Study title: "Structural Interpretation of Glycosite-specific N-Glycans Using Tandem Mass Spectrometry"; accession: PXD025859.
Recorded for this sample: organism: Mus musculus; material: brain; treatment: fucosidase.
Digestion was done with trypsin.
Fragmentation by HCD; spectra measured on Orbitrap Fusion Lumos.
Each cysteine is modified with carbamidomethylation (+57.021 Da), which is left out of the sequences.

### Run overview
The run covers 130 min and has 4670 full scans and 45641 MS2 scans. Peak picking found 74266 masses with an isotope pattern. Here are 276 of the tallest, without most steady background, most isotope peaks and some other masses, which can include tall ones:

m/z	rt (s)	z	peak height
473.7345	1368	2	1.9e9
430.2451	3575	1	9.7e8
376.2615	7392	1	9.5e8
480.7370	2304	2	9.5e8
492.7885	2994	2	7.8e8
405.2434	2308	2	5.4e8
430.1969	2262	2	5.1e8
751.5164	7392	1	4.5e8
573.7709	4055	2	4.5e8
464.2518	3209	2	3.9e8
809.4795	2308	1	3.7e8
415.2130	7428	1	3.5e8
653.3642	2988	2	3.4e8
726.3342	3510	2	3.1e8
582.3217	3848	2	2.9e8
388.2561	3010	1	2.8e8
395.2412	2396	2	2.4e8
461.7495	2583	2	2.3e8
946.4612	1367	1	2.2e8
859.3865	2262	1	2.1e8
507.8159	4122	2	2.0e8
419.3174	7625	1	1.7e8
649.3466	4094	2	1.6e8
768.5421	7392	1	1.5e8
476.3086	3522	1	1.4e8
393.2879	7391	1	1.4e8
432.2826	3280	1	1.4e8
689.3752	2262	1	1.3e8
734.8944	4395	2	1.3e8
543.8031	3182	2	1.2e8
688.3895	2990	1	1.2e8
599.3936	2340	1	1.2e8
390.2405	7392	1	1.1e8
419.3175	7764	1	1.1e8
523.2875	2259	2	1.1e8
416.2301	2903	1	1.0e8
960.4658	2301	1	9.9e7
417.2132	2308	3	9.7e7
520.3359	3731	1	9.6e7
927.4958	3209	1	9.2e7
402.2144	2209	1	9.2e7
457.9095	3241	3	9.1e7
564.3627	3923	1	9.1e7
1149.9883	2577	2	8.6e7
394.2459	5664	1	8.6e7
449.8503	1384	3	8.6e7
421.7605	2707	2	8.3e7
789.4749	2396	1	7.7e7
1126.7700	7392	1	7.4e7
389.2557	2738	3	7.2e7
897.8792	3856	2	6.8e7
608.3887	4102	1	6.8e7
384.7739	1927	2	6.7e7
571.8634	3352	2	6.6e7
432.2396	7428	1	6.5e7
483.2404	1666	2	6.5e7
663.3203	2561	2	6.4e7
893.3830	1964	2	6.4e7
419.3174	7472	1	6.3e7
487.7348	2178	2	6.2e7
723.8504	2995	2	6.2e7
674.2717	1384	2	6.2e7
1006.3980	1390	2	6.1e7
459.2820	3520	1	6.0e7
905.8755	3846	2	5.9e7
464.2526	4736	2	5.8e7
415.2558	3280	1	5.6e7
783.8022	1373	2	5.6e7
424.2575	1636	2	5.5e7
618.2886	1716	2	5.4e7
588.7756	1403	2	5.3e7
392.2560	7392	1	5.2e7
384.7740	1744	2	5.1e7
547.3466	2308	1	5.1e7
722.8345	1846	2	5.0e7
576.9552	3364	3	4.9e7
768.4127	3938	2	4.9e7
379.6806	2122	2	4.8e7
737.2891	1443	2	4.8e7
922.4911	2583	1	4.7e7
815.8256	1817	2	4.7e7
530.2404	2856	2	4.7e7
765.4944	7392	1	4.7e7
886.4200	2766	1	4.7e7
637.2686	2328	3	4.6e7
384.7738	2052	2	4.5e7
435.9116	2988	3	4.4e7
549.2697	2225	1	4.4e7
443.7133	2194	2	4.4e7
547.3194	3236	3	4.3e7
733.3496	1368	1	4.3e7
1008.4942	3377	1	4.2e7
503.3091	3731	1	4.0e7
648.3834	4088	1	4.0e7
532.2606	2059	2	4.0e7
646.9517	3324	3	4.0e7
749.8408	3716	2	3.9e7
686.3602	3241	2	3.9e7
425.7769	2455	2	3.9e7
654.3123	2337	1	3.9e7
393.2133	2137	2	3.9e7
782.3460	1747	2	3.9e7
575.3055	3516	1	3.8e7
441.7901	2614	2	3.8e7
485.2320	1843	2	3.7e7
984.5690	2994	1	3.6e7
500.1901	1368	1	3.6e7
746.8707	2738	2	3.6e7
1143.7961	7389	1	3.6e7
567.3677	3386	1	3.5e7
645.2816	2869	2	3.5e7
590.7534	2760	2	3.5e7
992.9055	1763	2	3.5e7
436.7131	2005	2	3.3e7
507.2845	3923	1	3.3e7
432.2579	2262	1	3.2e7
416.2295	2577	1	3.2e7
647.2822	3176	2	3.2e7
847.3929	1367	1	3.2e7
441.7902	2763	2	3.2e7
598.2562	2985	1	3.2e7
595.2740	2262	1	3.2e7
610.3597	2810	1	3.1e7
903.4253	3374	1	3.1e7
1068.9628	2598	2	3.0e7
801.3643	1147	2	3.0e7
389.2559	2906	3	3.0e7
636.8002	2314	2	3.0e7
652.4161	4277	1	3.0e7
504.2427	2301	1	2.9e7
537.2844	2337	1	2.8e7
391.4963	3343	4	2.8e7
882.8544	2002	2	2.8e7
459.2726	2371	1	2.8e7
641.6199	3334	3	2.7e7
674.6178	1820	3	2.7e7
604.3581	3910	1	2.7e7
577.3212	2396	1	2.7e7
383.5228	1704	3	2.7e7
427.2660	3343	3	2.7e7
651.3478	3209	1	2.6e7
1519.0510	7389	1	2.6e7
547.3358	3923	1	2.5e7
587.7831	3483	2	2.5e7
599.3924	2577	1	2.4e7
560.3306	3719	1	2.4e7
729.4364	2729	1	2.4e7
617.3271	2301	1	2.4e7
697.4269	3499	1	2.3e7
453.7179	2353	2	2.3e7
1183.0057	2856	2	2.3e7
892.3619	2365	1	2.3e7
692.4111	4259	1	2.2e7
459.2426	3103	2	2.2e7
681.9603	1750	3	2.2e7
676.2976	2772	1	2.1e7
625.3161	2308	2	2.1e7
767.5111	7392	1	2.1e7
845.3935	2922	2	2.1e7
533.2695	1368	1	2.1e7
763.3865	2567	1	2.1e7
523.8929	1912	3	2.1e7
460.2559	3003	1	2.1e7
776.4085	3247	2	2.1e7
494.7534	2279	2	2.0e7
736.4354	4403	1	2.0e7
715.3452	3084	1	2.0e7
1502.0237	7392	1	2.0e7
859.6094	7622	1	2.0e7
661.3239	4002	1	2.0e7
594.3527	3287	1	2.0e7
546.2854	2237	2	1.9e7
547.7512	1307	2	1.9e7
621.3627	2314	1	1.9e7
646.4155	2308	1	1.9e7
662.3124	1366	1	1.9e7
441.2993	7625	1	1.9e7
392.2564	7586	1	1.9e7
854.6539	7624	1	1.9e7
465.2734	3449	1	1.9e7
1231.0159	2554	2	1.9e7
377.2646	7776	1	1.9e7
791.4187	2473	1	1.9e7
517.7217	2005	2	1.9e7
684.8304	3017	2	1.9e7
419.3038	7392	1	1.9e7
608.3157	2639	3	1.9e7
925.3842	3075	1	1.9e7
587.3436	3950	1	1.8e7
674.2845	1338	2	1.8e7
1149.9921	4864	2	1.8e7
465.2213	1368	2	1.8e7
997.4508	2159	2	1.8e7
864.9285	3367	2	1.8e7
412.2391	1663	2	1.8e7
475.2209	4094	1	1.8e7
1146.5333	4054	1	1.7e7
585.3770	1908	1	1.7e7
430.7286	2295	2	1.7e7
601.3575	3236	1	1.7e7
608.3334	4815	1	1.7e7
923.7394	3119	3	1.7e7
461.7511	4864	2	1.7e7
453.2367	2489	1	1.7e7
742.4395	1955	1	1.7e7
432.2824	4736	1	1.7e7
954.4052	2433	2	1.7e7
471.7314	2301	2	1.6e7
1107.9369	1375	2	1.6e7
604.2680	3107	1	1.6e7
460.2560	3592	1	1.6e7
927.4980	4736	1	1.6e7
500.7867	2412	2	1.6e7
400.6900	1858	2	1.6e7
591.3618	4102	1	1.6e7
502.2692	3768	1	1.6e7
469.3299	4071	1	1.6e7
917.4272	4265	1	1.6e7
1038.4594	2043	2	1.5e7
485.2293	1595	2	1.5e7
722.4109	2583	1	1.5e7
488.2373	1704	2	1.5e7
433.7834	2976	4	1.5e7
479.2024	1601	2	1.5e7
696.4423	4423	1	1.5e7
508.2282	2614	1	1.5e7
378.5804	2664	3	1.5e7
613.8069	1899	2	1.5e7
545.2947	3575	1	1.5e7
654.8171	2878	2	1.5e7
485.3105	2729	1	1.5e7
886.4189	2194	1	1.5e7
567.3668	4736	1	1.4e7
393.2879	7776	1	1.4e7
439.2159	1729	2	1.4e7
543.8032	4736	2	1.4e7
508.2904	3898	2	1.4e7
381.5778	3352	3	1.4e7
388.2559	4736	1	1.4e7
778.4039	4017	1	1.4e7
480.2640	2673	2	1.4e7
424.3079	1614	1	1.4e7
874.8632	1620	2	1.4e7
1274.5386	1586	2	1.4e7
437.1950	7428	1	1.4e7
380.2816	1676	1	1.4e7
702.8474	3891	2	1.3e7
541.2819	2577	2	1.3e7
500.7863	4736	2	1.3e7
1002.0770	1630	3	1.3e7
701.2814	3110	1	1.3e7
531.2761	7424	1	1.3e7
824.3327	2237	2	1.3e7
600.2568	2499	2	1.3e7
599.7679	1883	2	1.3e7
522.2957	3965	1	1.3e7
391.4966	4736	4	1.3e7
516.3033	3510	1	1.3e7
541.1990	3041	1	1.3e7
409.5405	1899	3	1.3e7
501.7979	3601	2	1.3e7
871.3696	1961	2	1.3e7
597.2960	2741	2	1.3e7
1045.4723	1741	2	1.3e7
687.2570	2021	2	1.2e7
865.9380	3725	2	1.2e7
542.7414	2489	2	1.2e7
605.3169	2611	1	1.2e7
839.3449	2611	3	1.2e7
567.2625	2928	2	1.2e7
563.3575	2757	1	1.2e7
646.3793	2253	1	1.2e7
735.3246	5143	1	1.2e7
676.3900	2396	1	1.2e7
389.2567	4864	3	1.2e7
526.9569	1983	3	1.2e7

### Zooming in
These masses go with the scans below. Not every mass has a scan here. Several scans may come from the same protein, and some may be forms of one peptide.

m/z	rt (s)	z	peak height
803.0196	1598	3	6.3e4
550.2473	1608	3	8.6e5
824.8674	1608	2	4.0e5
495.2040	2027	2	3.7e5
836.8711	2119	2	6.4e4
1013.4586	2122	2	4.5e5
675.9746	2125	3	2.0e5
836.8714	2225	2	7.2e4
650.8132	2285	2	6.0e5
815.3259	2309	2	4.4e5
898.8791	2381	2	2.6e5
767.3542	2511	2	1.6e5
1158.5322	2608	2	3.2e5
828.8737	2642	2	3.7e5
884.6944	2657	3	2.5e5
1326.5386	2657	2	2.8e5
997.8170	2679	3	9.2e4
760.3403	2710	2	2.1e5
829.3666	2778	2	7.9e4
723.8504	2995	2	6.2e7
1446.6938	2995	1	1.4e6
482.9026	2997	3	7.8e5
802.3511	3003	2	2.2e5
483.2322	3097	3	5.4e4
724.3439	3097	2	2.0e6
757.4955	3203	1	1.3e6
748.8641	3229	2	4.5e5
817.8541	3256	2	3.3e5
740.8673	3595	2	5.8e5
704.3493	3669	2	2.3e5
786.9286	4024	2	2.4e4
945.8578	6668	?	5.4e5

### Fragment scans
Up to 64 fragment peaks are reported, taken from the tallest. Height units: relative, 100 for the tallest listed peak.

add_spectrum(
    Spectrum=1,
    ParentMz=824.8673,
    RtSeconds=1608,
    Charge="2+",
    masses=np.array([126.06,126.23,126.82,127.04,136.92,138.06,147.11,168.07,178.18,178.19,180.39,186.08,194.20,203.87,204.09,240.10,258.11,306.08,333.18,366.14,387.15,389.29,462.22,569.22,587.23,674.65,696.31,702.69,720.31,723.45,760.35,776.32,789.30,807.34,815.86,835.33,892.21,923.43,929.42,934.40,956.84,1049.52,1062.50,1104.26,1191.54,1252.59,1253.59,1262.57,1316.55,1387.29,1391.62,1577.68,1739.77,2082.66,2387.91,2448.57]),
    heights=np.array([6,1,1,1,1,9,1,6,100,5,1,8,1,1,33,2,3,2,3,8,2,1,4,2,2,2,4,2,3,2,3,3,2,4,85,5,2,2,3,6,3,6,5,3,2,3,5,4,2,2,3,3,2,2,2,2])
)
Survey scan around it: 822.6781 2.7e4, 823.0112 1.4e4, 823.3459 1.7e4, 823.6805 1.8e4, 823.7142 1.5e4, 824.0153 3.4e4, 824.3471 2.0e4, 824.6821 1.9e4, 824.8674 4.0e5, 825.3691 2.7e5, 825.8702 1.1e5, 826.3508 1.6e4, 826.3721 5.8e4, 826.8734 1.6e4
Interpreted peaks:
* 147.11 = y1
* 333.18 = y3
* 462.22 = y4
* 720.31 = y6
* 835.33 = y7
* 934.40 = y8
* 1062.50 = y9
* 1191.54 = y10
* 1262.57 = y11
* 1391.62 = y12
* 696.31 = y12²⁺
* 760.35 = y13²⁺
* 258.11 = b2
* 387.15 = b3
* 587.23 = b5
* 929.42 = b8
* 1316.55 = b11
* 240.10 = b2-H2O
* 569.22 = b5-H2O
* 815.86 = prec-H2O²⁺
Likeliest peptide: EQEAEKVDEEEGEK
Probability: 0.99

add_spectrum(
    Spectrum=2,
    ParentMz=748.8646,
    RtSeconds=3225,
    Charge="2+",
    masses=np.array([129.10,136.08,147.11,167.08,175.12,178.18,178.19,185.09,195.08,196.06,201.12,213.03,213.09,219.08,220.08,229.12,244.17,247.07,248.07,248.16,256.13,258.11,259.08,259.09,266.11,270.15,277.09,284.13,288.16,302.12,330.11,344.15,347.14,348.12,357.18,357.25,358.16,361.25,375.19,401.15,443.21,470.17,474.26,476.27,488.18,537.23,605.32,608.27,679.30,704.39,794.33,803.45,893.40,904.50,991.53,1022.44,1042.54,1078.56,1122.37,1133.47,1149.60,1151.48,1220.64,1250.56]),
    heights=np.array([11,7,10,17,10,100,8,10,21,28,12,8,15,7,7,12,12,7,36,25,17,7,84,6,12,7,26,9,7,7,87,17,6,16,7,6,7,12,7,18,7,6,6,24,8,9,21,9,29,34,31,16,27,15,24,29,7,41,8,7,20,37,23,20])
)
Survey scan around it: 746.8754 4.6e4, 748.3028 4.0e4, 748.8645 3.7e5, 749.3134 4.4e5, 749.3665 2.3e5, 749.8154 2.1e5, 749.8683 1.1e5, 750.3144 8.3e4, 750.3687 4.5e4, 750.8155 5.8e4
Interpreted peaks:
* 147.11 = y1
* 248.16 = y2
* 361.25 = y3
* 476.27 = y4
* 605.32 = y5
* 704.39 = y6
* 803.45 = y7
* 904.50 = y8
* 991.53 = y9
* 1078.56 = y10
* 1149.60 = y11
* 1220.64 = y12
* 277.09 = b2
* 348.12 = b3
* 129.10 = y1-H2O
* 213.09 = b2-CH4SO
* 259.08 = b2-H2O
* 284.13 = b3-CH4SO
* 330.11 = b3-H2O
* 401.15 = b4-H2O
* 488.18 = b5-H2O
* 201.12 = TV internal
* 219.08 = M[Oxidation]A internal
* 229.12 = VE internal
* 270.15 = STV-H2O internal
* 288.16 = STV internal
* 344.15 = VED internal
* 358.16 = EDI internal
* 375.19 = SSTV internal
* 443.21 = VVED internal
Likeliest peptide: EM[Oxidation]AASSTVVEDITK
Probability: 0.99

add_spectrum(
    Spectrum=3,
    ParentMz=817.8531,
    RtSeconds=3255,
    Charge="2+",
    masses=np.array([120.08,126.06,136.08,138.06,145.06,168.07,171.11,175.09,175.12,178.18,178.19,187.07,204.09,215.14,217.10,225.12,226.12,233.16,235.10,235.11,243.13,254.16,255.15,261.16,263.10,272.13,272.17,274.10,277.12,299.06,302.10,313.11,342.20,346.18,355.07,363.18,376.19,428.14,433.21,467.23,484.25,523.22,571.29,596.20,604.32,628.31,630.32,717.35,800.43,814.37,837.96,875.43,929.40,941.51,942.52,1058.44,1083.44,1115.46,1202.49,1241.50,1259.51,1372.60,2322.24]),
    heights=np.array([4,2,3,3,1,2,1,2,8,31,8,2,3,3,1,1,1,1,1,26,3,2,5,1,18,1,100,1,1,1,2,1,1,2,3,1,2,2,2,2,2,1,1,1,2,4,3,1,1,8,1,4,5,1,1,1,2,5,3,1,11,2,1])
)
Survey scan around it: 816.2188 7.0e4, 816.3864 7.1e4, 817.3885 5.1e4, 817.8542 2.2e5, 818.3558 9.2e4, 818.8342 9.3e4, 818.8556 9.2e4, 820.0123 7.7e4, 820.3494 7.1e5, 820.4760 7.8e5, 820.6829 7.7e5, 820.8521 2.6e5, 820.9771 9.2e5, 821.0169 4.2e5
Interpreted peaks:
* 175.12 = y1
* 272.17 = y2
* 484.25 = y4
* 571.29 = y5
* 628.31 = y6
* 814.37 = y8
* 929.40 = y9
* 1058.44 = y10
* 1115.46 = y11
* 1202.49 = y12
* 1259.51 = y13
* 1372.60 = y14
* 263.10 = b2
* 376.19 = b3
* 433.21 = b4
* 254.16 = y2-H2O
* 255.15 = y2-NH3
* 467.23 = y4-NH3
* 1241.50 = y13-H2O
* 235.11 = a2
* 145.06 = GS internal
* 171.11 = LG internal
* 187.07 = GE internal
* 233.16 = FL-CO internal
* 261.16 = FL internal
* 274.10 = SGE internal
* 302.10 = GED internal
* 120.08 = imm. F
Likeliest peptide: DFLGSGEDGEGSPDPR
Probability: 0.99

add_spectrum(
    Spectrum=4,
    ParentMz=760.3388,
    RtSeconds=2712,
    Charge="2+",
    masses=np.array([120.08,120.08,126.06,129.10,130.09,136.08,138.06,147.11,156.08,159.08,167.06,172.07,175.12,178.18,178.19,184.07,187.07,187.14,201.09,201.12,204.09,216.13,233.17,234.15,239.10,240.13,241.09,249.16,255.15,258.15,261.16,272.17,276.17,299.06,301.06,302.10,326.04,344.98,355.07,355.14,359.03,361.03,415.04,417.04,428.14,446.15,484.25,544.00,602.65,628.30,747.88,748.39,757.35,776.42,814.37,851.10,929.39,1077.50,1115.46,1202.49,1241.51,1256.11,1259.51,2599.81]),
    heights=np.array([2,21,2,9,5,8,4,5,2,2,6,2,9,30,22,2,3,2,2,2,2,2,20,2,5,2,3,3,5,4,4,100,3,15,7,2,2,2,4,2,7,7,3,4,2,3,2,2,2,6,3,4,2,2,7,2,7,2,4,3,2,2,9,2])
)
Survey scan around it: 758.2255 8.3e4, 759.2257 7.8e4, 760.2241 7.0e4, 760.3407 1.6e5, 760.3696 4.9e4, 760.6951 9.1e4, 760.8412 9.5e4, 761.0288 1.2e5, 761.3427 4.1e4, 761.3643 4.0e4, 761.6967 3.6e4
Compared with scan 3, the neutral mass is about 115.03 Da lighter. Shared peaks include scan 3's y2, y4, y6, y8, y9, y11, y12 and y13. Shifted by that mass: that scan's b3 to 261.16 (b2 here).
Interpreted peaks:
* 175.12 = y1
* 272.17 = y2
* 484.25 = y4
* 628.30 = y6
* 757.35 = y7
* 814.37 = y8
* 929.39 = y9
* 1115.46 = y11
* 1202.49 = y12
* 1259.51 = y13
* 261.16 = b2
* 255.15 = y2-NH3
* 1241.51 = y13-H2O
* 233.17 = a2
* 159.08 = GE-CO internal
* 187.07 = GE internal
* 240.13 = LGS-H2O internal
* 258.15 = LGS internal
* 302.10 = GED internal
* 120.08 = imm. F
Likeliest peptide: FLGSGEDGEGSPDPR
Probability: 0.99

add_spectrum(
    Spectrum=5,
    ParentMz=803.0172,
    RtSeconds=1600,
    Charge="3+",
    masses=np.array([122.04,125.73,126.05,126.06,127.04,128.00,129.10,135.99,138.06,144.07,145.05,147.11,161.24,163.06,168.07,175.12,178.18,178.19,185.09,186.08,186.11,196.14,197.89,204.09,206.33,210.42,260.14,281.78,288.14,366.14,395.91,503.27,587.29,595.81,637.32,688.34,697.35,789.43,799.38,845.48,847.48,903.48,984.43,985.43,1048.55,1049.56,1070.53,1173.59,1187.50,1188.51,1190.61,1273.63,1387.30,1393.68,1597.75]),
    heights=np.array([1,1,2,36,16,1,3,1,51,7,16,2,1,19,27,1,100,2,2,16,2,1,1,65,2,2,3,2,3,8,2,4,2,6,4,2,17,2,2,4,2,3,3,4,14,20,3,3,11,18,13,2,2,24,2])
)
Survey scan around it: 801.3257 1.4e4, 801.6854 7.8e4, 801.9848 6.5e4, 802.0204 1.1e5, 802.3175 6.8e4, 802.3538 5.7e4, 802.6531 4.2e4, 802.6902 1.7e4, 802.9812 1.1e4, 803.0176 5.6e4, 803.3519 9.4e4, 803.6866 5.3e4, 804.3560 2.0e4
Interpreted peaks:
* 147.11 = y1
* 503.27 = y4
* 789.43 = y7
* 903.48 = y8
* 288.14 = b2
* 688.34 = b6
* 129.10 = y1-H2O
* 260.14 = a2
* 138.06 = HexNAc fragment oxonium
* 144.07 = HexNAc fragment oxonium
* 168.07 = HexNAc-2H2O oxonium
* 186.08 = HexNAc-H2O oxonium
* 204.09 = HexNAc oxonium
* 366.14 = HexHexNAc oxonium
* 595.81 = Y0²⁺
* 697.35 = Y1²⁺
* 1190.61 = Y0
* 1393.68 = Y1
Likeliest peptide: TWN[Glycan:HexNAc2Hex5]GTKPVCK
Probability: 0.90

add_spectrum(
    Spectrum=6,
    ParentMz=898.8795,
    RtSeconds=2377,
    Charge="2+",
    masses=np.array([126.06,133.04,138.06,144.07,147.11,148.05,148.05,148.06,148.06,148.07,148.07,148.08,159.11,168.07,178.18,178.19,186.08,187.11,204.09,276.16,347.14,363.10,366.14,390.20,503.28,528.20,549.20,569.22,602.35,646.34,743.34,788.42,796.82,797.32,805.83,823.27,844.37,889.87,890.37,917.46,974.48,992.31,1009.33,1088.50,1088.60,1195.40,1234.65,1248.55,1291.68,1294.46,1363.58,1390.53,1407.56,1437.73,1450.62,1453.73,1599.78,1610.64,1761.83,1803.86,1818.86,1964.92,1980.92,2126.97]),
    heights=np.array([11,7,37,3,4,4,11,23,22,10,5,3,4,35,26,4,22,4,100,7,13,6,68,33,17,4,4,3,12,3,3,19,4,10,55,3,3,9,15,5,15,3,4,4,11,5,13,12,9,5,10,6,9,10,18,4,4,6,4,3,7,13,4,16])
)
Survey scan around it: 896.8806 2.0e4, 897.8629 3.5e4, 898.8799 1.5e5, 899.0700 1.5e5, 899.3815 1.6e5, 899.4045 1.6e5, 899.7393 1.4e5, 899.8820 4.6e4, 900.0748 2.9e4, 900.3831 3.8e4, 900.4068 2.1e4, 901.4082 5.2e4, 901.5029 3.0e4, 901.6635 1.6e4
Interpreted peaks:
* 147.11 = y1
* 276.16 = y2
* 390.20 = y3
* 503.28 = y4
* 602.35 = y5
* 788.42 = y7
* 917.46 = y8
* 974.48 = y9
* 1248.55 = y11
* 1363.58 = y12
* 1450.62 = y13
* 1610.64 = y14
* 805.83 = y14²⁺
* 187.11 = b2
* 347.14 = b3
* 549.20 = b5
* 823.27 = b7
* 1009.33 = b9
* 1195.40 = b11
* 1294.46 = b12
* 1407.56 = b13
* 796.82 = y14-H2O²⁺
* 797.32 = y14-NH3²⁺
* 992.31 = b9-NH3
* 1390.53 = b13-NH3
* 159.11 = a2
* 889.87 = prec-H2O²⁺
* 890.37 = prec-NH3²⁺
* 363.10 = CSD internal
* 133.04 = imm. C(cam)
Likeliest peptide: SVCSDCNGEGEVINEK
Probability: 0.99

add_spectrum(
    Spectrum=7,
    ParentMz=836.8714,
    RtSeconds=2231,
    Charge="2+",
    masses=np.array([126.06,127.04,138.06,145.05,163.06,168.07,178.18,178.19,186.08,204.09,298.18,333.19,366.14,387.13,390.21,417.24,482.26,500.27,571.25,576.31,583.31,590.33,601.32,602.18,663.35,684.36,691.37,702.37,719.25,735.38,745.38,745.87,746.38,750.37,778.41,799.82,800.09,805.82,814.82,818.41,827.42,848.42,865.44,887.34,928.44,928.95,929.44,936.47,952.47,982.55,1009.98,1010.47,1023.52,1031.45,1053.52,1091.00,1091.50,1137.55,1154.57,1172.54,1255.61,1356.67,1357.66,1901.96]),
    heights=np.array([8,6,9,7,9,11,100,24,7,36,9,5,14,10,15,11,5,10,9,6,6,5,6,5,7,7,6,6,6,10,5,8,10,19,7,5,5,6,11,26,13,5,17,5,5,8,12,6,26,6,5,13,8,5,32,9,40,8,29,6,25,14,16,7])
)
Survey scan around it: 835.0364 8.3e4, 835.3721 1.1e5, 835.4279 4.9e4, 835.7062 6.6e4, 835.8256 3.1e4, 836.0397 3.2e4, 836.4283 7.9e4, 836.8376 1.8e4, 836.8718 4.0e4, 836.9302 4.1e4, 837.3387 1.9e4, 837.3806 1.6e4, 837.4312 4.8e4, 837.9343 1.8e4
Interpreted peaks:
* 576.31 = y6
* 663.35 = y7
* 750.37 = y8
* 936.47 = y10
* 1023.52 = y11
* 1137.55 = y12
* 387.13 = b3-H2O
* 719.25 = b6-H2O
Likeliest peptide: EQM[Oxidation]MNSSVSSGSGSLR
Probability: 0.75
Other candidates: EQMM[Oxidation]NSSVSSGSGSLR (0.10)
Likely also present: TTITTTTSSSTTVGSAR/2 at m/z 836.43, with y3 333.19, y4 390.21, b4 417.24, y6 590.33, y7 691.37, y8 778.41, y9 865.44, y10 952.47, y11 1053.52, y12 1154.57, y13 1255.61, y14 1356.67

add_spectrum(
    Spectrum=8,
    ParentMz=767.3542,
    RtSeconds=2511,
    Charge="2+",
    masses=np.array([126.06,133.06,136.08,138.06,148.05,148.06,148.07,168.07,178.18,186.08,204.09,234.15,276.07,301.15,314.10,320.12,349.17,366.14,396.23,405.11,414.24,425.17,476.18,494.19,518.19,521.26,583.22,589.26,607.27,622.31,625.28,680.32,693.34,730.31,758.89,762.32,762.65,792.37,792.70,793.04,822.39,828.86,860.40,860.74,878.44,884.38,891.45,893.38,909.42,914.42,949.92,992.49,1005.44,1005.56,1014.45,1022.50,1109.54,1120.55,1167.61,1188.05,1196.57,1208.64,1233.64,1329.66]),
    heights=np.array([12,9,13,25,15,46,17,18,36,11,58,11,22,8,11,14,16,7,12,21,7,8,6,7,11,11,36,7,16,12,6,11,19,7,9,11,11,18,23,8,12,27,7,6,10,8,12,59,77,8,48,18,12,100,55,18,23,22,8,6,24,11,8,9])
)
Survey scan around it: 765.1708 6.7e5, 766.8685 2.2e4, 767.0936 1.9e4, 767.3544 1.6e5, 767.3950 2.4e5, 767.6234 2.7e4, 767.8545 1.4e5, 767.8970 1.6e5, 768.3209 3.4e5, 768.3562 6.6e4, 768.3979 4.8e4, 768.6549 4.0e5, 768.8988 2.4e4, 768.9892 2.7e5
Interpreted peaks:
* 521.26 = y5
* 622.31 = y6
* 693.34 = y7
* 822.39 = y8
* 909.42 = y9
* 1022.50 = y10
* 1109.54 = y11
* 1196.57 = y12
* 680.32 = y13²⁺
* 425.17 = b4
* 625.28 = b6
* 320.12 = b3-H2O
* 494.19 = b5-H2O
* 607.27 = b6-H2O
* 136.08 = imm. Y
Likeliest peptide: SSYSSISEATGSETK
Probability: 0.99

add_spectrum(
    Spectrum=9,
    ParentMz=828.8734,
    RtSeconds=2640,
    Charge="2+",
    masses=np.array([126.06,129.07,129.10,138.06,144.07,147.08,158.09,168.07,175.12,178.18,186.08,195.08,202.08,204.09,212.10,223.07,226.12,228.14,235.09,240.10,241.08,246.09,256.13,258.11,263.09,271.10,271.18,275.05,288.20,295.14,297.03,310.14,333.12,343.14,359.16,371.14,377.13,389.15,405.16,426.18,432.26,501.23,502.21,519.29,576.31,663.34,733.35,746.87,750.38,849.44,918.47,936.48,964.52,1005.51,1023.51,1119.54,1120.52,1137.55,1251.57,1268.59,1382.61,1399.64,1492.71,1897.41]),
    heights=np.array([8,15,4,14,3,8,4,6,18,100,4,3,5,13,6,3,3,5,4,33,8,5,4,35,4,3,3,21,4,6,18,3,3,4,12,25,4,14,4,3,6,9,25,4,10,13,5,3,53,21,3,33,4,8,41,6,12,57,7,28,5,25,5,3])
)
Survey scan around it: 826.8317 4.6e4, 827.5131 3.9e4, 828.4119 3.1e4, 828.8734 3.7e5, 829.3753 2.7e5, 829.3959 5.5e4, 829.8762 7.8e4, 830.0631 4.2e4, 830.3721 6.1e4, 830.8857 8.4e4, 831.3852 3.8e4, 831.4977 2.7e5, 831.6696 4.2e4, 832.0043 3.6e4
Interpreted peaks:
* 175.12 = y1
* 288.20 = y2
* 432.26 = y4
* 519.29 = y5
* 576.31 = y6
* 663.34 = y7
* 750.38 = y8
* 849.44 = y9
* 936.48 = y10
* 1023.51 = y11
* 1137.55 = y12
* 1268.59 = y13
* 1399.64 = y14
* 258.11 = b2
* 389.15 = b3
* 158.09 = y1-NH3
* 271.18 = y2-NH3
* 733.35 = y8-NH3
* 918.47 = y10-H2O
* 1005.51 = y11-H2O
* 1119.54 = y12-H2O
* 1120.52 = y12-NH3
* 1251.57 = y13-NH3
* 1382.61 = y14-NH3
* 240.10 = b2-H2O
* 241.08 = b2-NH3
* 371.14 = b3-H2O
* 202.08 = NS internal
* 235.09 = MM-CO internal
* 246.09 = MN internal
* 263.09 = MM internal
* 333.12 = MNS internal
* 377.13 = MMN internal
Likeliest peptide: EQMMNSSVSSGSGSLR
Probability: 0.99

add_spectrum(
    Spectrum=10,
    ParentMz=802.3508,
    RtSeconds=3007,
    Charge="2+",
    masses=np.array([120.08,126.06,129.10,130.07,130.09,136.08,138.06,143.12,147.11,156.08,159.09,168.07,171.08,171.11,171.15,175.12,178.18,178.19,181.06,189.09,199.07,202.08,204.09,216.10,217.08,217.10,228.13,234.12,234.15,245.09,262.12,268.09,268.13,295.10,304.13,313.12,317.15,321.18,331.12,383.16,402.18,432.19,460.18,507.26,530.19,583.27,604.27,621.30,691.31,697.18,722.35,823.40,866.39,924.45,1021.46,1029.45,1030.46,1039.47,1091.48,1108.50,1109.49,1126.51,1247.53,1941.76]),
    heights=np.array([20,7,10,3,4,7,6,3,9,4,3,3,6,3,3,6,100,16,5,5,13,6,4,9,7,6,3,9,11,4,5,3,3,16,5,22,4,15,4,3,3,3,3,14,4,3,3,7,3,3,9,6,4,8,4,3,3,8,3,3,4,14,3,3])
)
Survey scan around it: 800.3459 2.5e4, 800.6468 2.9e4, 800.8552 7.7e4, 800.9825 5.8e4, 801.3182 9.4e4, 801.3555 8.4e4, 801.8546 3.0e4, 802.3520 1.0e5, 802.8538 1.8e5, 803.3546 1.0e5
Interpreted peaks:
* 147.11 = y1
* 234.15 = y2
* 321.18 = y3
* 507.26 = y4
* 621.30 = y5
* 722.35 = y6
* 823.40 = y7
* 924.45 = y8
* 1039.47 = y9
* 1126.51 = y10
* 217.08 = b2
* 331.12 = b3
* 129.10 = y1-H2O
* 130.09 = y1-NH3
* 604.27 = y5-NH3
* 1021.46 = y9-H2O
* 1108.50 = y10-H2O
* 1109.49 = y10-NH3
* 199.07 = b2-H2O
* 313.12 = b3-H2O
* 460.18 = b4-H2O
* 189.09 = a2
* 317.15 = TTN internal
* 402.18 = TNW internal
* 120.08 = imm. F
* 159.09 = imm. W
Likeliest peptide: ESNFSDTTTNWSSK
Probability: 0.99

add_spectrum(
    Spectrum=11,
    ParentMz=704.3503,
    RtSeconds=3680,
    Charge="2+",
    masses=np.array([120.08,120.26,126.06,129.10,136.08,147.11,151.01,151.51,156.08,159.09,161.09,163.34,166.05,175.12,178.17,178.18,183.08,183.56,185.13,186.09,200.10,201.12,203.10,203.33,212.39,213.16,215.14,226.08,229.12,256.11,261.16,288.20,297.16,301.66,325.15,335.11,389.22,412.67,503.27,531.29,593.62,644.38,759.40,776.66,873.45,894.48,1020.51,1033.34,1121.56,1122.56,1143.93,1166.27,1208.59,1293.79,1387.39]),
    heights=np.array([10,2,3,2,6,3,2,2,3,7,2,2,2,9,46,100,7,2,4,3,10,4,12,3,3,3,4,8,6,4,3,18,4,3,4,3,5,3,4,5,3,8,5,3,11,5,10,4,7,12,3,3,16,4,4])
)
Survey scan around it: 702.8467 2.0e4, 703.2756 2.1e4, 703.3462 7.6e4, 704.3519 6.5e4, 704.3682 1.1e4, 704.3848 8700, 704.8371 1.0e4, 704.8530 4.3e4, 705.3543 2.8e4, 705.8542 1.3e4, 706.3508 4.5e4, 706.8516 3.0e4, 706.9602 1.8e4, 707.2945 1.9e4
Interpreted peaks:
* 175.12 = y1
* 288.20 = y2
* 531.29 = y4
* 644.38 = y5
* 759.40 = y6
* 873.45 = y7
* 1020.51 = y8
* 1121.56 = y9
* 1208.59 = y10
* 200.10 = b2
* 183.08 = b2-NH3
* 120.08 = imm. F
Likeliest peptide: AQSTFNDLQDLR
Probability: 0.99

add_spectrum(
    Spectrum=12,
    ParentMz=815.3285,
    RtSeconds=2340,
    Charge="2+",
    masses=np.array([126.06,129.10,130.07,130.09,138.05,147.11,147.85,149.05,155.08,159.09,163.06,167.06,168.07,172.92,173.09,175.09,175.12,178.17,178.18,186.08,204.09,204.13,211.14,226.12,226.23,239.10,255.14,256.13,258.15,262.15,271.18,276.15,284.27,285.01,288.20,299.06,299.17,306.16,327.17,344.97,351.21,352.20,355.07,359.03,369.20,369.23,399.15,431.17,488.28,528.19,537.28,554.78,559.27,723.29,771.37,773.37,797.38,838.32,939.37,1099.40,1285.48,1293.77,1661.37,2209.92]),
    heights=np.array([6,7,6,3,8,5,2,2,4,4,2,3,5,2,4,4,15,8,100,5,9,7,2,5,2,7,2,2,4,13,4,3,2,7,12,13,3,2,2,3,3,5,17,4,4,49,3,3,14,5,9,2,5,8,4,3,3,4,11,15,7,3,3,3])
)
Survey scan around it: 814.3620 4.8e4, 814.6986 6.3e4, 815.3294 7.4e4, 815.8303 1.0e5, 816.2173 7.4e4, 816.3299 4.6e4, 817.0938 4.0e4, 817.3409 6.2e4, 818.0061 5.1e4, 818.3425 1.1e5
Interpreted peaks:
* 175.12 = y1
* 262.15 = y2
* 723.29 = y7
* 838.32 = y8
* 939.37 = y9
* 1099.40 = y10
* 1285.48 = y11
* 173.09 = b2
* 155.08 = b2-H2O
* 226.12 = b3-H2O
* 327.17 = b4-H2O
* 159.09 = imm. W
Likeliest peptide: ATATWCTDSGSDDSR
Probability: 0.99

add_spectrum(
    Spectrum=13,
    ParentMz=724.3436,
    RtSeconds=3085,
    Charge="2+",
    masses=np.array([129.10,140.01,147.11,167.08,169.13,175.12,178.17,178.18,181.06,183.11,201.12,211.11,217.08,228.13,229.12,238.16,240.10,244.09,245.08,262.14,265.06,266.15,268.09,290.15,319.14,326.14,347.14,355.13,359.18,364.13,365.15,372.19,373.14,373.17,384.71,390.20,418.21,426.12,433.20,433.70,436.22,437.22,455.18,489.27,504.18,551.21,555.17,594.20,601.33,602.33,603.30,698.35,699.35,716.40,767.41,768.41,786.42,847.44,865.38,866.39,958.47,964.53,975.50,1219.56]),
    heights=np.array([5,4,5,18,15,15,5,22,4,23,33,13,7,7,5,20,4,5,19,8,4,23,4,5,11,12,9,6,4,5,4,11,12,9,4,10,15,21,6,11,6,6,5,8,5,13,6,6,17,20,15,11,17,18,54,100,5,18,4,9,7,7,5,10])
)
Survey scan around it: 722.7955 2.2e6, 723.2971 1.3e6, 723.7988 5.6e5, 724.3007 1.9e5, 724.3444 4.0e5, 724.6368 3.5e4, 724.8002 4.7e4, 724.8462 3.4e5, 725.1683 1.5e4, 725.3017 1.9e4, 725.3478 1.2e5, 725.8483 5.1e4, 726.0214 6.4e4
Interpreted peaks:
* 147.11 = y1
* 262.14 = y2
* 390.20 = y3
* 489.27 = y4
* 716.40 = y6
* 847.44 = y7
* 975.50 = y8
* 1219.56 = y10
* 229.12 = b2
* 129.10 = y1-H2O
* 372.19 = y3-H2O
* 373.17 = y3-NH3
* 958.47 = y8-NH3
* 211.11 = b2-H2O
* 326.14 = b3-H2O
* 455.18 = b4-H2O
* 201.12 = a2
* 355.13 = DEQ-H2O internal
* 359.18 = MLN internal
* 373.14 = DEQ internal
* 504.18 = DEQM internal
Likeliest peptide: EVDEQMLNVQN[Deamidated]K
Probability: 0.98

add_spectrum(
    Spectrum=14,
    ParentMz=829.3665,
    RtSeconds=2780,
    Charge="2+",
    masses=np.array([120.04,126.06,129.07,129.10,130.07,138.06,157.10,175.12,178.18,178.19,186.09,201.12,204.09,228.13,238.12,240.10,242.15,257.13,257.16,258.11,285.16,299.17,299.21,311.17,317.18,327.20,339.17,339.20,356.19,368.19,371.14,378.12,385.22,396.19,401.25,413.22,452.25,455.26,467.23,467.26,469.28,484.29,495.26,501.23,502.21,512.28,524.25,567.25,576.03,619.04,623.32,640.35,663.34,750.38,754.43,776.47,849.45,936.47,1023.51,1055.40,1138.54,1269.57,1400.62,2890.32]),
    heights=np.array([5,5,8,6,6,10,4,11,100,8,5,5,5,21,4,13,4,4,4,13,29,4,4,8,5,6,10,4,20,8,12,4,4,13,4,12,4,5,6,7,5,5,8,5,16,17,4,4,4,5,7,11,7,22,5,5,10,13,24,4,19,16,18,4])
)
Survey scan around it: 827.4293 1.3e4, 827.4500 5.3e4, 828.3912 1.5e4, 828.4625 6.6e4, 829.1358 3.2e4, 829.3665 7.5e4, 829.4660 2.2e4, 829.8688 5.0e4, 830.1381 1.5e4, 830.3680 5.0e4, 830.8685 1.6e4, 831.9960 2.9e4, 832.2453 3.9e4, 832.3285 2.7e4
Against scan 9, this peptide measures about 0.99 Da heavier. Shared peaks include that scan's b2, y1, y7, y8, y9, y10 and y11. Moved by the same mass: that scan's y12 to 1138.54, y13 to 1269.57, y14 to 1400.62.
Interpreted peaks:
* 175.12 = y1
* 663.34 = y7
* 750.38 = y8
* 849.45 = y9
* 936.47 = y10
* 1023.51 = y11
* 1138.54 = y12
* 1269.57 = y13
* 1400.62 = y14
* 258.11 = b2
* 240.10 = b2-H2O
* 371.14 = b3-H2O
* 378.12 = MMN[Deamidated] internal
Likeliest peptide: EQMMN[Deamidated]SSVSSGSGSLR
Probability: 0.99

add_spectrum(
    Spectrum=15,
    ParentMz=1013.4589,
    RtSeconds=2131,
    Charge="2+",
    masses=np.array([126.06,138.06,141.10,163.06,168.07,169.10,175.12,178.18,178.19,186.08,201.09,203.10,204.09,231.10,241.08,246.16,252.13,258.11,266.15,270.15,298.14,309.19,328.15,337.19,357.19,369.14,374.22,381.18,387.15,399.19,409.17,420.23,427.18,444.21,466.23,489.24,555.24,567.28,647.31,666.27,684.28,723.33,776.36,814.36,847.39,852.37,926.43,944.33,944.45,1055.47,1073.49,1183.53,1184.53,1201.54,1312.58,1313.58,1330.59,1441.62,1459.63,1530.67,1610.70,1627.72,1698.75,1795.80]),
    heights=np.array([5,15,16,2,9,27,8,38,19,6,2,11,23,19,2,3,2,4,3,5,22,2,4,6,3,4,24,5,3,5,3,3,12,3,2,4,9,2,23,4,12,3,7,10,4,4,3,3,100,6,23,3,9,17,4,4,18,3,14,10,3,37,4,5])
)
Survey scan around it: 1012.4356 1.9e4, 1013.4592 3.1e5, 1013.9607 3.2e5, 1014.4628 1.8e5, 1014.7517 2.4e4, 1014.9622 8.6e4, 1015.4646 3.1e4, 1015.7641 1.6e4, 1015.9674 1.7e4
Interpreted peaks:
* 175.12 = y1
* 246.16 = y2
* 374.22 = y3
* 489.24 = y4
* 647.31 = y6
* 776.36 = y7
* 847.39 = y8
* 944.45 = y9
* 1073.49 = y10
* 1201.54 = y11
* 1330.59 = y12
* 1459.63 = y13
* 1530.67 = y14
* 1627.72 = y15
* 814.36 = y15²⁺
* 1698.75 = y16
* 1795.80 = y17
* 231.10 = b2
* 328.15 = b3
* 399.19 = b4
* 567.28 = b6
* 357.19 = y3-NH3
* 926.43 = y9-H2O
* 1055.47 = y10-H2O
* 1183.53 = y11-H2O
* 1184.53 = y11-NH3
* 1312.58 = y12-H2O
* 1441.62 = y13-H2O
* 1610.70 = y15-NH3
* 381.18 = b4-H2O
* 203.10 = a2
* 141.10 = PA-CO internal
* 169.10 = PA internal
* 201.09 = AE internal
* 258.11 = EQ internal
* 266.15 = PAP internal
* 298.14 = EPA internal
* 337.19 = PAPA internal
* 369.14 = EEQ-H2O internal
* 387.15 = EEQ internal
* 427.18 = PAEE internal
* 466.23 = PAPAE internal
* 555.24 = PAEEQ internal
* 684.28 = PAEEQE internal
* 1313.58 = y12-H2O iso1
Likeliest peptide: TEPAPAEEQEPAEGTDQAR
Probability: 0.99

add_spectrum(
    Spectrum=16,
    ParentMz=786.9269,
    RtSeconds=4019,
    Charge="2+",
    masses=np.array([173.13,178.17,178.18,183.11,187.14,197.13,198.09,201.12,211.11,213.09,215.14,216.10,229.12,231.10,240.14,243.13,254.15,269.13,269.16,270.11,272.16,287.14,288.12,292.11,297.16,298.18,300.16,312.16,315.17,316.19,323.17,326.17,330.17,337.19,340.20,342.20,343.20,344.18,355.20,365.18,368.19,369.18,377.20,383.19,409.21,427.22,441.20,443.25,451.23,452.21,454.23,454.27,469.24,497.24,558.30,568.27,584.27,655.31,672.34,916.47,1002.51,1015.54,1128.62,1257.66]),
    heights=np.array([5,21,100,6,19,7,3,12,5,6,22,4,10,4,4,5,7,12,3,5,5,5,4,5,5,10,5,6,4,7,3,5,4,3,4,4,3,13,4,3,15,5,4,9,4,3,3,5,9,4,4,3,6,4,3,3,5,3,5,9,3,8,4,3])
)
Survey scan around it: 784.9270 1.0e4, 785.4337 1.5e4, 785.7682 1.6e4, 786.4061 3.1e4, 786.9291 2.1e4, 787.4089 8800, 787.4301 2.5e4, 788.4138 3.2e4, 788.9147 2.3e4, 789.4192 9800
Interpreted peaks:
* 672.34 = y6
* 916.47 = y8
* 1128.62 = y10
* 1257.66 = y11
* 215.14 = b2
* 316.19 = b3
* 197.13 = b2-H2O
* 298.18 = b3-H2O
* 427.22 = b4-H2O
* 187.14 = a2
* 269.13 = ANT-H2O internal
* 287.14 = ANT internal
* 326.17 = TEI-H2O internal
* 342.20 = EIV internal
* 344.18 = TEI internal
* 443.25 = TEIV internal
Likeliest peptide: ITTEIVMLNPANTR
Probability: 0.99

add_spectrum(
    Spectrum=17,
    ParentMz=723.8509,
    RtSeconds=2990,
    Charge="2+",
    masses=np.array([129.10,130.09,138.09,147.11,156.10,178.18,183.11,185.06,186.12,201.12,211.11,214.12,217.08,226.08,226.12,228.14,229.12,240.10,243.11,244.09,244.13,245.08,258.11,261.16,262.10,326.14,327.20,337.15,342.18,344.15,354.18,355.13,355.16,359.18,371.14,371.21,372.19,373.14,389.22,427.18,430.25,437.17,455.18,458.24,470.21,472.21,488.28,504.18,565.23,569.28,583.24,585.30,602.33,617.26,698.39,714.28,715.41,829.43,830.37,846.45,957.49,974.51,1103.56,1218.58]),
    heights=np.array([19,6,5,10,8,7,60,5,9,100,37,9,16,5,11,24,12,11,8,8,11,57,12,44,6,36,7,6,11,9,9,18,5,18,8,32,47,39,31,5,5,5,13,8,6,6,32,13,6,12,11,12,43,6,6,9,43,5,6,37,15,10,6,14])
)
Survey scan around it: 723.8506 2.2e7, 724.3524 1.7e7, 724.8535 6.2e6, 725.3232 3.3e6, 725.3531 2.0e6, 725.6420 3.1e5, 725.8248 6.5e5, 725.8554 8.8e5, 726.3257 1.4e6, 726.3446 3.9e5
Against scan 13, the neutral mass is about 0.99 Da lighter. Shared peaks include that scan's b2 and y1. Shifted by that mass: scan 13's y2 to 261.16, y3 to 389.22, y4 to 488.28, y6 to 715.41, y7 to 846.45.
Interpreted peaks:
* 147.11 = y1
* 261.16 = y2
* 389.22 = y3
* 488.28 = y4
* 602.33 = y5
* 715.41 = y6
* 846.45 = y7
* 974.51 = y8
* 1103.56 = y9
* 1218.58 = y10
* 229.12 = b2
* 344.15 = b3
* 129.10 = y1-H2O
* 130.09 = y1-NH3
* 244.13 = y2-NH3
* 371.21 = y3-H2O
* 372.19 = y3-NH3
* 585.30 = y5-NH3
* 698.39 = y6-NH3
* 829.43 = y7-NH3
* 957.49 = y8-NH3
* 211.11 = b2-H2O
* 326.14 = b3-H2O
* 455.18 = b4-H2O
* 583.24 = b5-H2O
* 714.28 = b6-H2O
* 201.12 = a2
* 186.12 = NV-CO internal
* 214.12 = NV internal
* 217.08 = DE-CO internal
* 228.14 = LN internal
* 240.10 = EQ-H2O internal
* 243.11 = QN internal
* 245.08 = DE internal
* 258.11 = EQ internal
* 327.20 = LNV internal
* 342.18 = NVQ internal
* 355.13 = DEQ-H2O internal
* 359.18 = MLN internal
* 373.14 = DEQ internal
* 458.24 = MLNV internal
* 472.21 = VDEQ internal
* 504.18 = DEQM internal
Likeliest peptide: EVDEQMLNVQNK
Probability: 0.99

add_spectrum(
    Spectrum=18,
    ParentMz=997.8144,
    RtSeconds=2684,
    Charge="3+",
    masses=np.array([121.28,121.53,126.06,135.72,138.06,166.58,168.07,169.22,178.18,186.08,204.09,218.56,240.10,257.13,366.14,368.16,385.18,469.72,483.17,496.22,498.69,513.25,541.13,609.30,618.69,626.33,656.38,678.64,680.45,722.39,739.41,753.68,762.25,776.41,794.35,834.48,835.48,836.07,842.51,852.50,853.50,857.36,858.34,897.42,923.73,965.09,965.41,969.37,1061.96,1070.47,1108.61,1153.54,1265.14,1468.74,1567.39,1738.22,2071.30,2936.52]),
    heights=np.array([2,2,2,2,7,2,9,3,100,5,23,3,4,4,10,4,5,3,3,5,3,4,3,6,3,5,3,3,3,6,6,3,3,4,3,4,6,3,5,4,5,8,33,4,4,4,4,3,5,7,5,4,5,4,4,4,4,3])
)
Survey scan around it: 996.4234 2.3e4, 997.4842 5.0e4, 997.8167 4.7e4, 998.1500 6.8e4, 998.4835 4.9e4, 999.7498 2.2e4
Interpreted peaks:
* 858.34 = y7
* 257.13 = b2
* 385.18 = b3
* 513.25 = b4
* 626.33 = b5
* 739.41 = b6
* 852.50 = b7
* 1108.61 = b9
* 794.35 = y7-CH4SO
* 969.37 = y8-NH3
* 240.10 = b2-NH3
* 368.16 = b3-NH3
* 496.22 = b4-NH3
* 609.30 = b5-NH3
* 722.39 = b6-NH3
* 834.48 = b7-H2O
* 835.48 = b7-NH3
* 853.50 = b7 iso1
Likeliest peptide: QQQQLLIQQQQQQQQQQPQ[Deamidated]QNHM[Oxidation]S as its M+1 isotope
Probability: 0.70
Other candidates: none of these (0.30)

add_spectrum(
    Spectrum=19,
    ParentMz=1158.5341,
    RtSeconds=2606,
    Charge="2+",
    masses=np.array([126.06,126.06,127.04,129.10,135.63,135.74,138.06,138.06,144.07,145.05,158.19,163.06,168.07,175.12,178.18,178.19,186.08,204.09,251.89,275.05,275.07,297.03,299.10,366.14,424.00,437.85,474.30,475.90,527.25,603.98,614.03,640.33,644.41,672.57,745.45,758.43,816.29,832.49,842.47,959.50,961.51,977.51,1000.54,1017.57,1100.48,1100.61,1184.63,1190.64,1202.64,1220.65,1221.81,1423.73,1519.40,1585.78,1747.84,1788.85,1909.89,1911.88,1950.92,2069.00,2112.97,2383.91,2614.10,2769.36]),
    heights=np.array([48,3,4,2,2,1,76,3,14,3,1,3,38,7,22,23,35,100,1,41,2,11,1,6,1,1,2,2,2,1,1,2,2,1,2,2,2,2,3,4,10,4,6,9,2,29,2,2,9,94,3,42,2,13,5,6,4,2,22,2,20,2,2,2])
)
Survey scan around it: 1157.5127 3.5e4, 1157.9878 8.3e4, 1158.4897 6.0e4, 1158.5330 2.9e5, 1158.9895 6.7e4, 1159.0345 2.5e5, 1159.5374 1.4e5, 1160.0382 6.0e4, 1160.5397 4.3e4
Interpreted peaks:
* 175.12 = y1
* 474.30 = y4
* 644.41 = y6
* 745.45 = y7
* 832.49 = y8
* 527.25 = b6-NH3
* 640.33 = b7-NH3
* 138.06 = HexNAc fragment oxonium
* 144.07 = HexNAc fragment oxonium
* 168.07 = HexNAc-2H2O oxonium
* 186.08 = HexNAc-H2O oxonium
* 204.09 = HexNAc oxonium
* 366.14 = HexHexNAc oxonium
* 1017.57 = Y0
* 1220.65 = Y1
* 1423.73 = Y2
* 1585.78 = Y3
* 1747.84 = Y4
* 1909.89 = Y5
Likeliest peptide: AN[Glycan:HexNAc4Hex3]STGILSVR
Probability: 0.90

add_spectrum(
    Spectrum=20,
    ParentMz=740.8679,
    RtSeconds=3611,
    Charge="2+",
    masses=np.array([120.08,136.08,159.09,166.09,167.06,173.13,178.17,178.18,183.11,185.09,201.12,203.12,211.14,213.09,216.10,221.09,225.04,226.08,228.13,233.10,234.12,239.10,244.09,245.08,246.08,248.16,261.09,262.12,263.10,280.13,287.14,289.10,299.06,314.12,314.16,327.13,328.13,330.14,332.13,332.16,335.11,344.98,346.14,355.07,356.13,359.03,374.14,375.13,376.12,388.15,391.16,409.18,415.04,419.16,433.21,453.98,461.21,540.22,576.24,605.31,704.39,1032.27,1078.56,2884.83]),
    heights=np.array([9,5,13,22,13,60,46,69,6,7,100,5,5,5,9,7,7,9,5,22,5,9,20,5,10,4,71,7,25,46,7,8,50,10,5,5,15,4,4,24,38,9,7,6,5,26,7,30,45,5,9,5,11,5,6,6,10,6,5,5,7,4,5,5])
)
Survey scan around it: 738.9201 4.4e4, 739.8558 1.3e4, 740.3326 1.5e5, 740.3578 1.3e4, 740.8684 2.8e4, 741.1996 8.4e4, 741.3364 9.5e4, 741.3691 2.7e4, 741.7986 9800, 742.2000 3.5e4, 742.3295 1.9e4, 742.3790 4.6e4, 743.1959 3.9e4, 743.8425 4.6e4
Against scan 2, this peptide measures about 15.99 Da lighter. The peaks in common include that scan's y2, y5, y6 and y10. Moved by the same mass: that scan's b2 to 261.09, b3 to 332.13.
Interpreted peaks:
* 248.16 = y2
* 605.31 = y5
* 704.39 = y6
* 1078.56 = y10
* 261.09 = b2
* 332.13 = b3
* 314.12 = b3-H2O
* 233.10 = a2
Likeliest peptide: EMAASSTVVEDITK
Probability: 0.90

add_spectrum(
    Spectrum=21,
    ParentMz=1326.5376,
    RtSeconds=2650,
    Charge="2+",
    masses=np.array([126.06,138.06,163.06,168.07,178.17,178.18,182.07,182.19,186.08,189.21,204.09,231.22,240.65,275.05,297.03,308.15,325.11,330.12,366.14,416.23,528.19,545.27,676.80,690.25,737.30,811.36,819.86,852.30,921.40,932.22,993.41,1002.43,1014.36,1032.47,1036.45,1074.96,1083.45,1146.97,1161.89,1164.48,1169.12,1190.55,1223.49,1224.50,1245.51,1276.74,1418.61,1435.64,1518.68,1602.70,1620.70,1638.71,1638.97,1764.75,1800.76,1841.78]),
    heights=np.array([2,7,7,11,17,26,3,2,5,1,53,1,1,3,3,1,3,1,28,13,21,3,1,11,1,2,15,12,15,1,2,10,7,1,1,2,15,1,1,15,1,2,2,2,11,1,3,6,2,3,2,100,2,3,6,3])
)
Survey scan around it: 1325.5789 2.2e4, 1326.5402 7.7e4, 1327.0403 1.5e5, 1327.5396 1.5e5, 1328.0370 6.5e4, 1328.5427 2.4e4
Interpreted peaks:
* 416.23 = y4
* 545.27 = y5
* 1032.47 = y9
* 1190.55 = y11
* 138.06 = HexNAc fragment oxonium
* 168.07 = HexNAc-2H2O oxonium
* 186.08 = HexNAc-H2O oxonium
* 204.09 = HexNAc oxonium
* 366.14 = HexHexNAc oxonium
* 528.19 = Hex2HexNAc oxonium
* 1002.43 = Y2+Fuc²⁺
* 1800.76 = Y1+Fuc
Likeliest peptide: M[Oxidation]N[Glycan:HexNAc2Hex4Fuc1]GTEMNLEPGSR
Probability: 0.90

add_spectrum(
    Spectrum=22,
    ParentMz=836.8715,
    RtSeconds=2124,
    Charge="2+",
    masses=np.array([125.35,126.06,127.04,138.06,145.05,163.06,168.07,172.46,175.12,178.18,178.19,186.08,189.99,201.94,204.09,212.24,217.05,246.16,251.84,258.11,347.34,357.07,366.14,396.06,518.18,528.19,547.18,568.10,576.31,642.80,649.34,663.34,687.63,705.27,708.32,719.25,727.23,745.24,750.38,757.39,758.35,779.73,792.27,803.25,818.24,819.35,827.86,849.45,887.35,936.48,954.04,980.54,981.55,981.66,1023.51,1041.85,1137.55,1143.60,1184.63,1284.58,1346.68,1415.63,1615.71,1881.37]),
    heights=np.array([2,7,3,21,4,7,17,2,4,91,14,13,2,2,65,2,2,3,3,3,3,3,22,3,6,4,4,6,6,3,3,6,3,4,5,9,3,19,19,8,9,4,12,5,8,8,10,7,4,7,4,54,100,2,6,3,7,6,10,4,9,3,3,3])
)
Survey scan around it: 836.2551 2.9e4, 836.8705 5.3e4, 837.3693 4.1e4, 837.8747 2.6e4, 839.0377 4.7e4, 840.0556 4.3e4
Relative to scan 9, the neutral mass is about 16.00 Da heavier. Shared peaks include scan 9's y1, y6, y7, y8, y9, y10, y11 and y12. Shifted by that mass: scan 9's y13 to 1284.58, y14 to 1415.63.
Interpreted peaks:
* 175.12 = y1
* 576.31 = y6
* 663.34 = y7
* 750.38 = y8
* 849.45 = y9
* 936.48 = y10
* 1023.51 = y11
* 1137.55 = y12
* 1284.58 = y13
* 642.80 = y13²⁺
* 1415.63 = y14
* 708.32 = y14²⁺
* 258.11 = b2
* 518.18 = b4-H2O
* 719.25 = b6-H2O
* 827.86 = prec-H2O²⁺
Likeliest peptide: EQMM[Oxidation]NSSVSSGSGSLR
Probability: 0.90

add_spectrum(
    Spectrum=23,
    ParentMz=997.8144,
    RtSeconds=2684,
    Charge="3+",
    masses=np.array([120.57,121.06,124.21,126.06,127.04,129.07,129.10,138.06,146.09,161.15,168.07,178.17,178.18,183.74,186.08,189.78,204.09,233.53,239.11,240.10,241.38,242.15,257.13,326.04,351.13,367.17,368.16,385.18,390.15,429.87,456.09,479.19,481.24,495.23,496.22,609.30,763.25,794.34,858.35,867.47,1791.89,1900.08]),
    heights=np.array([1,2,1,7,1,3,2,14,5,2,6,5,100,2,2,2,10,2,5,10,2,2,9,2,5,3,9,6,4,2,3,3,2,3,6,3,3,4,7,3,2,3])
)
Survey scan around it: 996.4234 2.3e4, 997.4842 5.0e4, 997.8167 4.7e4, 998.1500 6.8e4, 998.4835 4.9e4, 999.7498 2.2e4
Interpreted peaks:
* 390.15 = y3
* 858.35 = y7
* 257.13 = b2
* 385.18 = b3
* 794.34 = y7-CH4SO
* 239.11 = b2-H2O
* 240.10 = b2-NH3
* 367.17 = b3-H2O
* 368.16 = b3-NH3
* 495.23 = b4-H2O
* 496.22 = b4-NH3
* 609.30 = b5-NH3
Likeliest peptide: QQQQLLIQQQQQQQQQQPQ[Deamidated]QNHM[Oxidation]S as its M+1 isotope
Probability: 0.55
Other candidates: none of these (0.45)

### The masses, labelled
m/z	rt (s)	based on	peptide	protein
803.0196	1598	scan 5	TWN[Glycan:HexNAc2Hex5]GTKPVCK	Csmd2
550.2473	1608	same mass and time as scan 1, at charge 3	EQEAEKVDEEEGEK	Akap12
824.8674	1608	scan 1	EQEAEKVDEEEGEK	Akap12
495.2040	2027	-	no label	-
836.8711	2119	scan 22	EQMM[Oxidation]NSSVSSGSGSLR	Dlg1 (or a close relative)
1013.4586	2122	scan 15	TEPAPAEEQEPAEGTDQAR	Akap12
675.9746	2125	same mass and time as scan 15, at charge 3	TEPAPAEEQEPAEGTDQAR	Akap12
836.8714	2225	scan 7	EQM[Oxidation]MNSSVSSGSGSLR (site uncertain)	Dlg1 (or a close relative)
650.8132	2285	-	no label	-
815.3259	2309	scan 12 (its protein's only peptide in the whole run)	ATATWCTDSGSDDSR	Wdfy3 (rests on one peptide)
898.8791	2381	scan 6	SVCSDCNGEGEVINEK	Dnaja2
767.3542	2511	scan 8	SSYSSISEATGSETK	Pafah1b1
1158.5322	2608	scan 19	AN[Glycan:HexNAc4Hex3]STGILSVR	Cntn2
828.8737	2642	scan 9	EQMMNSSVSSGSGSLR	Dlg1 (or a close relative)
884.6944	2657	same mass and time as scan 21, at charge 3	M[Oxidation]N[Glycan:HexNAc2Hex4Fuc1]GTEMNLEPGSR	Cntn2
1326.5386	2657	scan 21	M[Oxidation]N[Glycan:HexNAc2Hex4Fuc1]GTEMNLEPGSR	Cntn2
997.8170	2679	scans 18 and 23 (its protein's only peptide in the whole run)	QQQQLLIQQQQQQQQQQPQ[Deamidated]QNHM[Oxidation]S as its M+1 isotope (uncertain)	Lin7a, if the peptide is right (rests on one peptide)
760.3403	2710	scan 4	FLGSGEDGEGSPDPR	Strn4
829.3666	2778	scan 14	EQMMN[Deamidated]SSVSSGSGSLR	Dlg1 (or a close relative)
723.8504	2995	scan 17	EVDEQMLNVQNK	Tubb2b (or a close relative)
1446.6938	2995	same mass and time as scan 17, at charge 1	EVDEQMLNVQNK	Tubb2b (or a close relative)
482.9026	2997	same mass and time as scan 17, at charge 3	EVDEQMLNVQNK	Tubb2b (or a close relative)
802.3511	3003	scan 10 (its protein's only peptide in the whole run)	ESNFSDTTTNWSSK	Lmbrd2 (rests on one peptide)
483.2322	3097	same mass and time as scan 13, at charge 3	EVDEQMLNVQN[Deamidated]K	Tubb2b (or a close relative)
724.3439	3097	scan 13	EVDEQMLNVQN[Deamidated]K	Tubb2b (or a close relative)
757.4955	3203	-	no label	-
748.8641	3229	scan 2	EM[Oxidation]AASSTVVEDITK	Akap12
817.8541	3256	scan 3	DFLGSGEDGEGSPDPR	Strn4
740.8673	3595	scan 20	EMAASSTVVEDITK	Akap12
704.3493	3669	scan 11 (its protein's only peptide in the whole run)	AQSTFNDLQDLR	Rap1a (or a close relative) (rests on one peptide)
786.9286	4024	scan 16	ITTEIVMLNPANTR	Gabbr1
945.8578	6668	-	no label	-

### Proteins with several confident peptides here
- Scans 1, 2, 15 and 20: 3 peptides of A-kinase anchor protein 12 (Akap12, Q9WTQ5). These scans cover residues 105-118 and 316-348 of its 1684 residues.
- Scans 3 and 4: 2 peptides of Striatin-4 (Strn4, P58404). These scans cover residues 320-335 of its 760 residues.
- Scans 19 and 21: 2 peptides of Contactin-2 (Cntn2, Q61330). These scans cover residues 77-89 and 499-508 of its 1040 residues.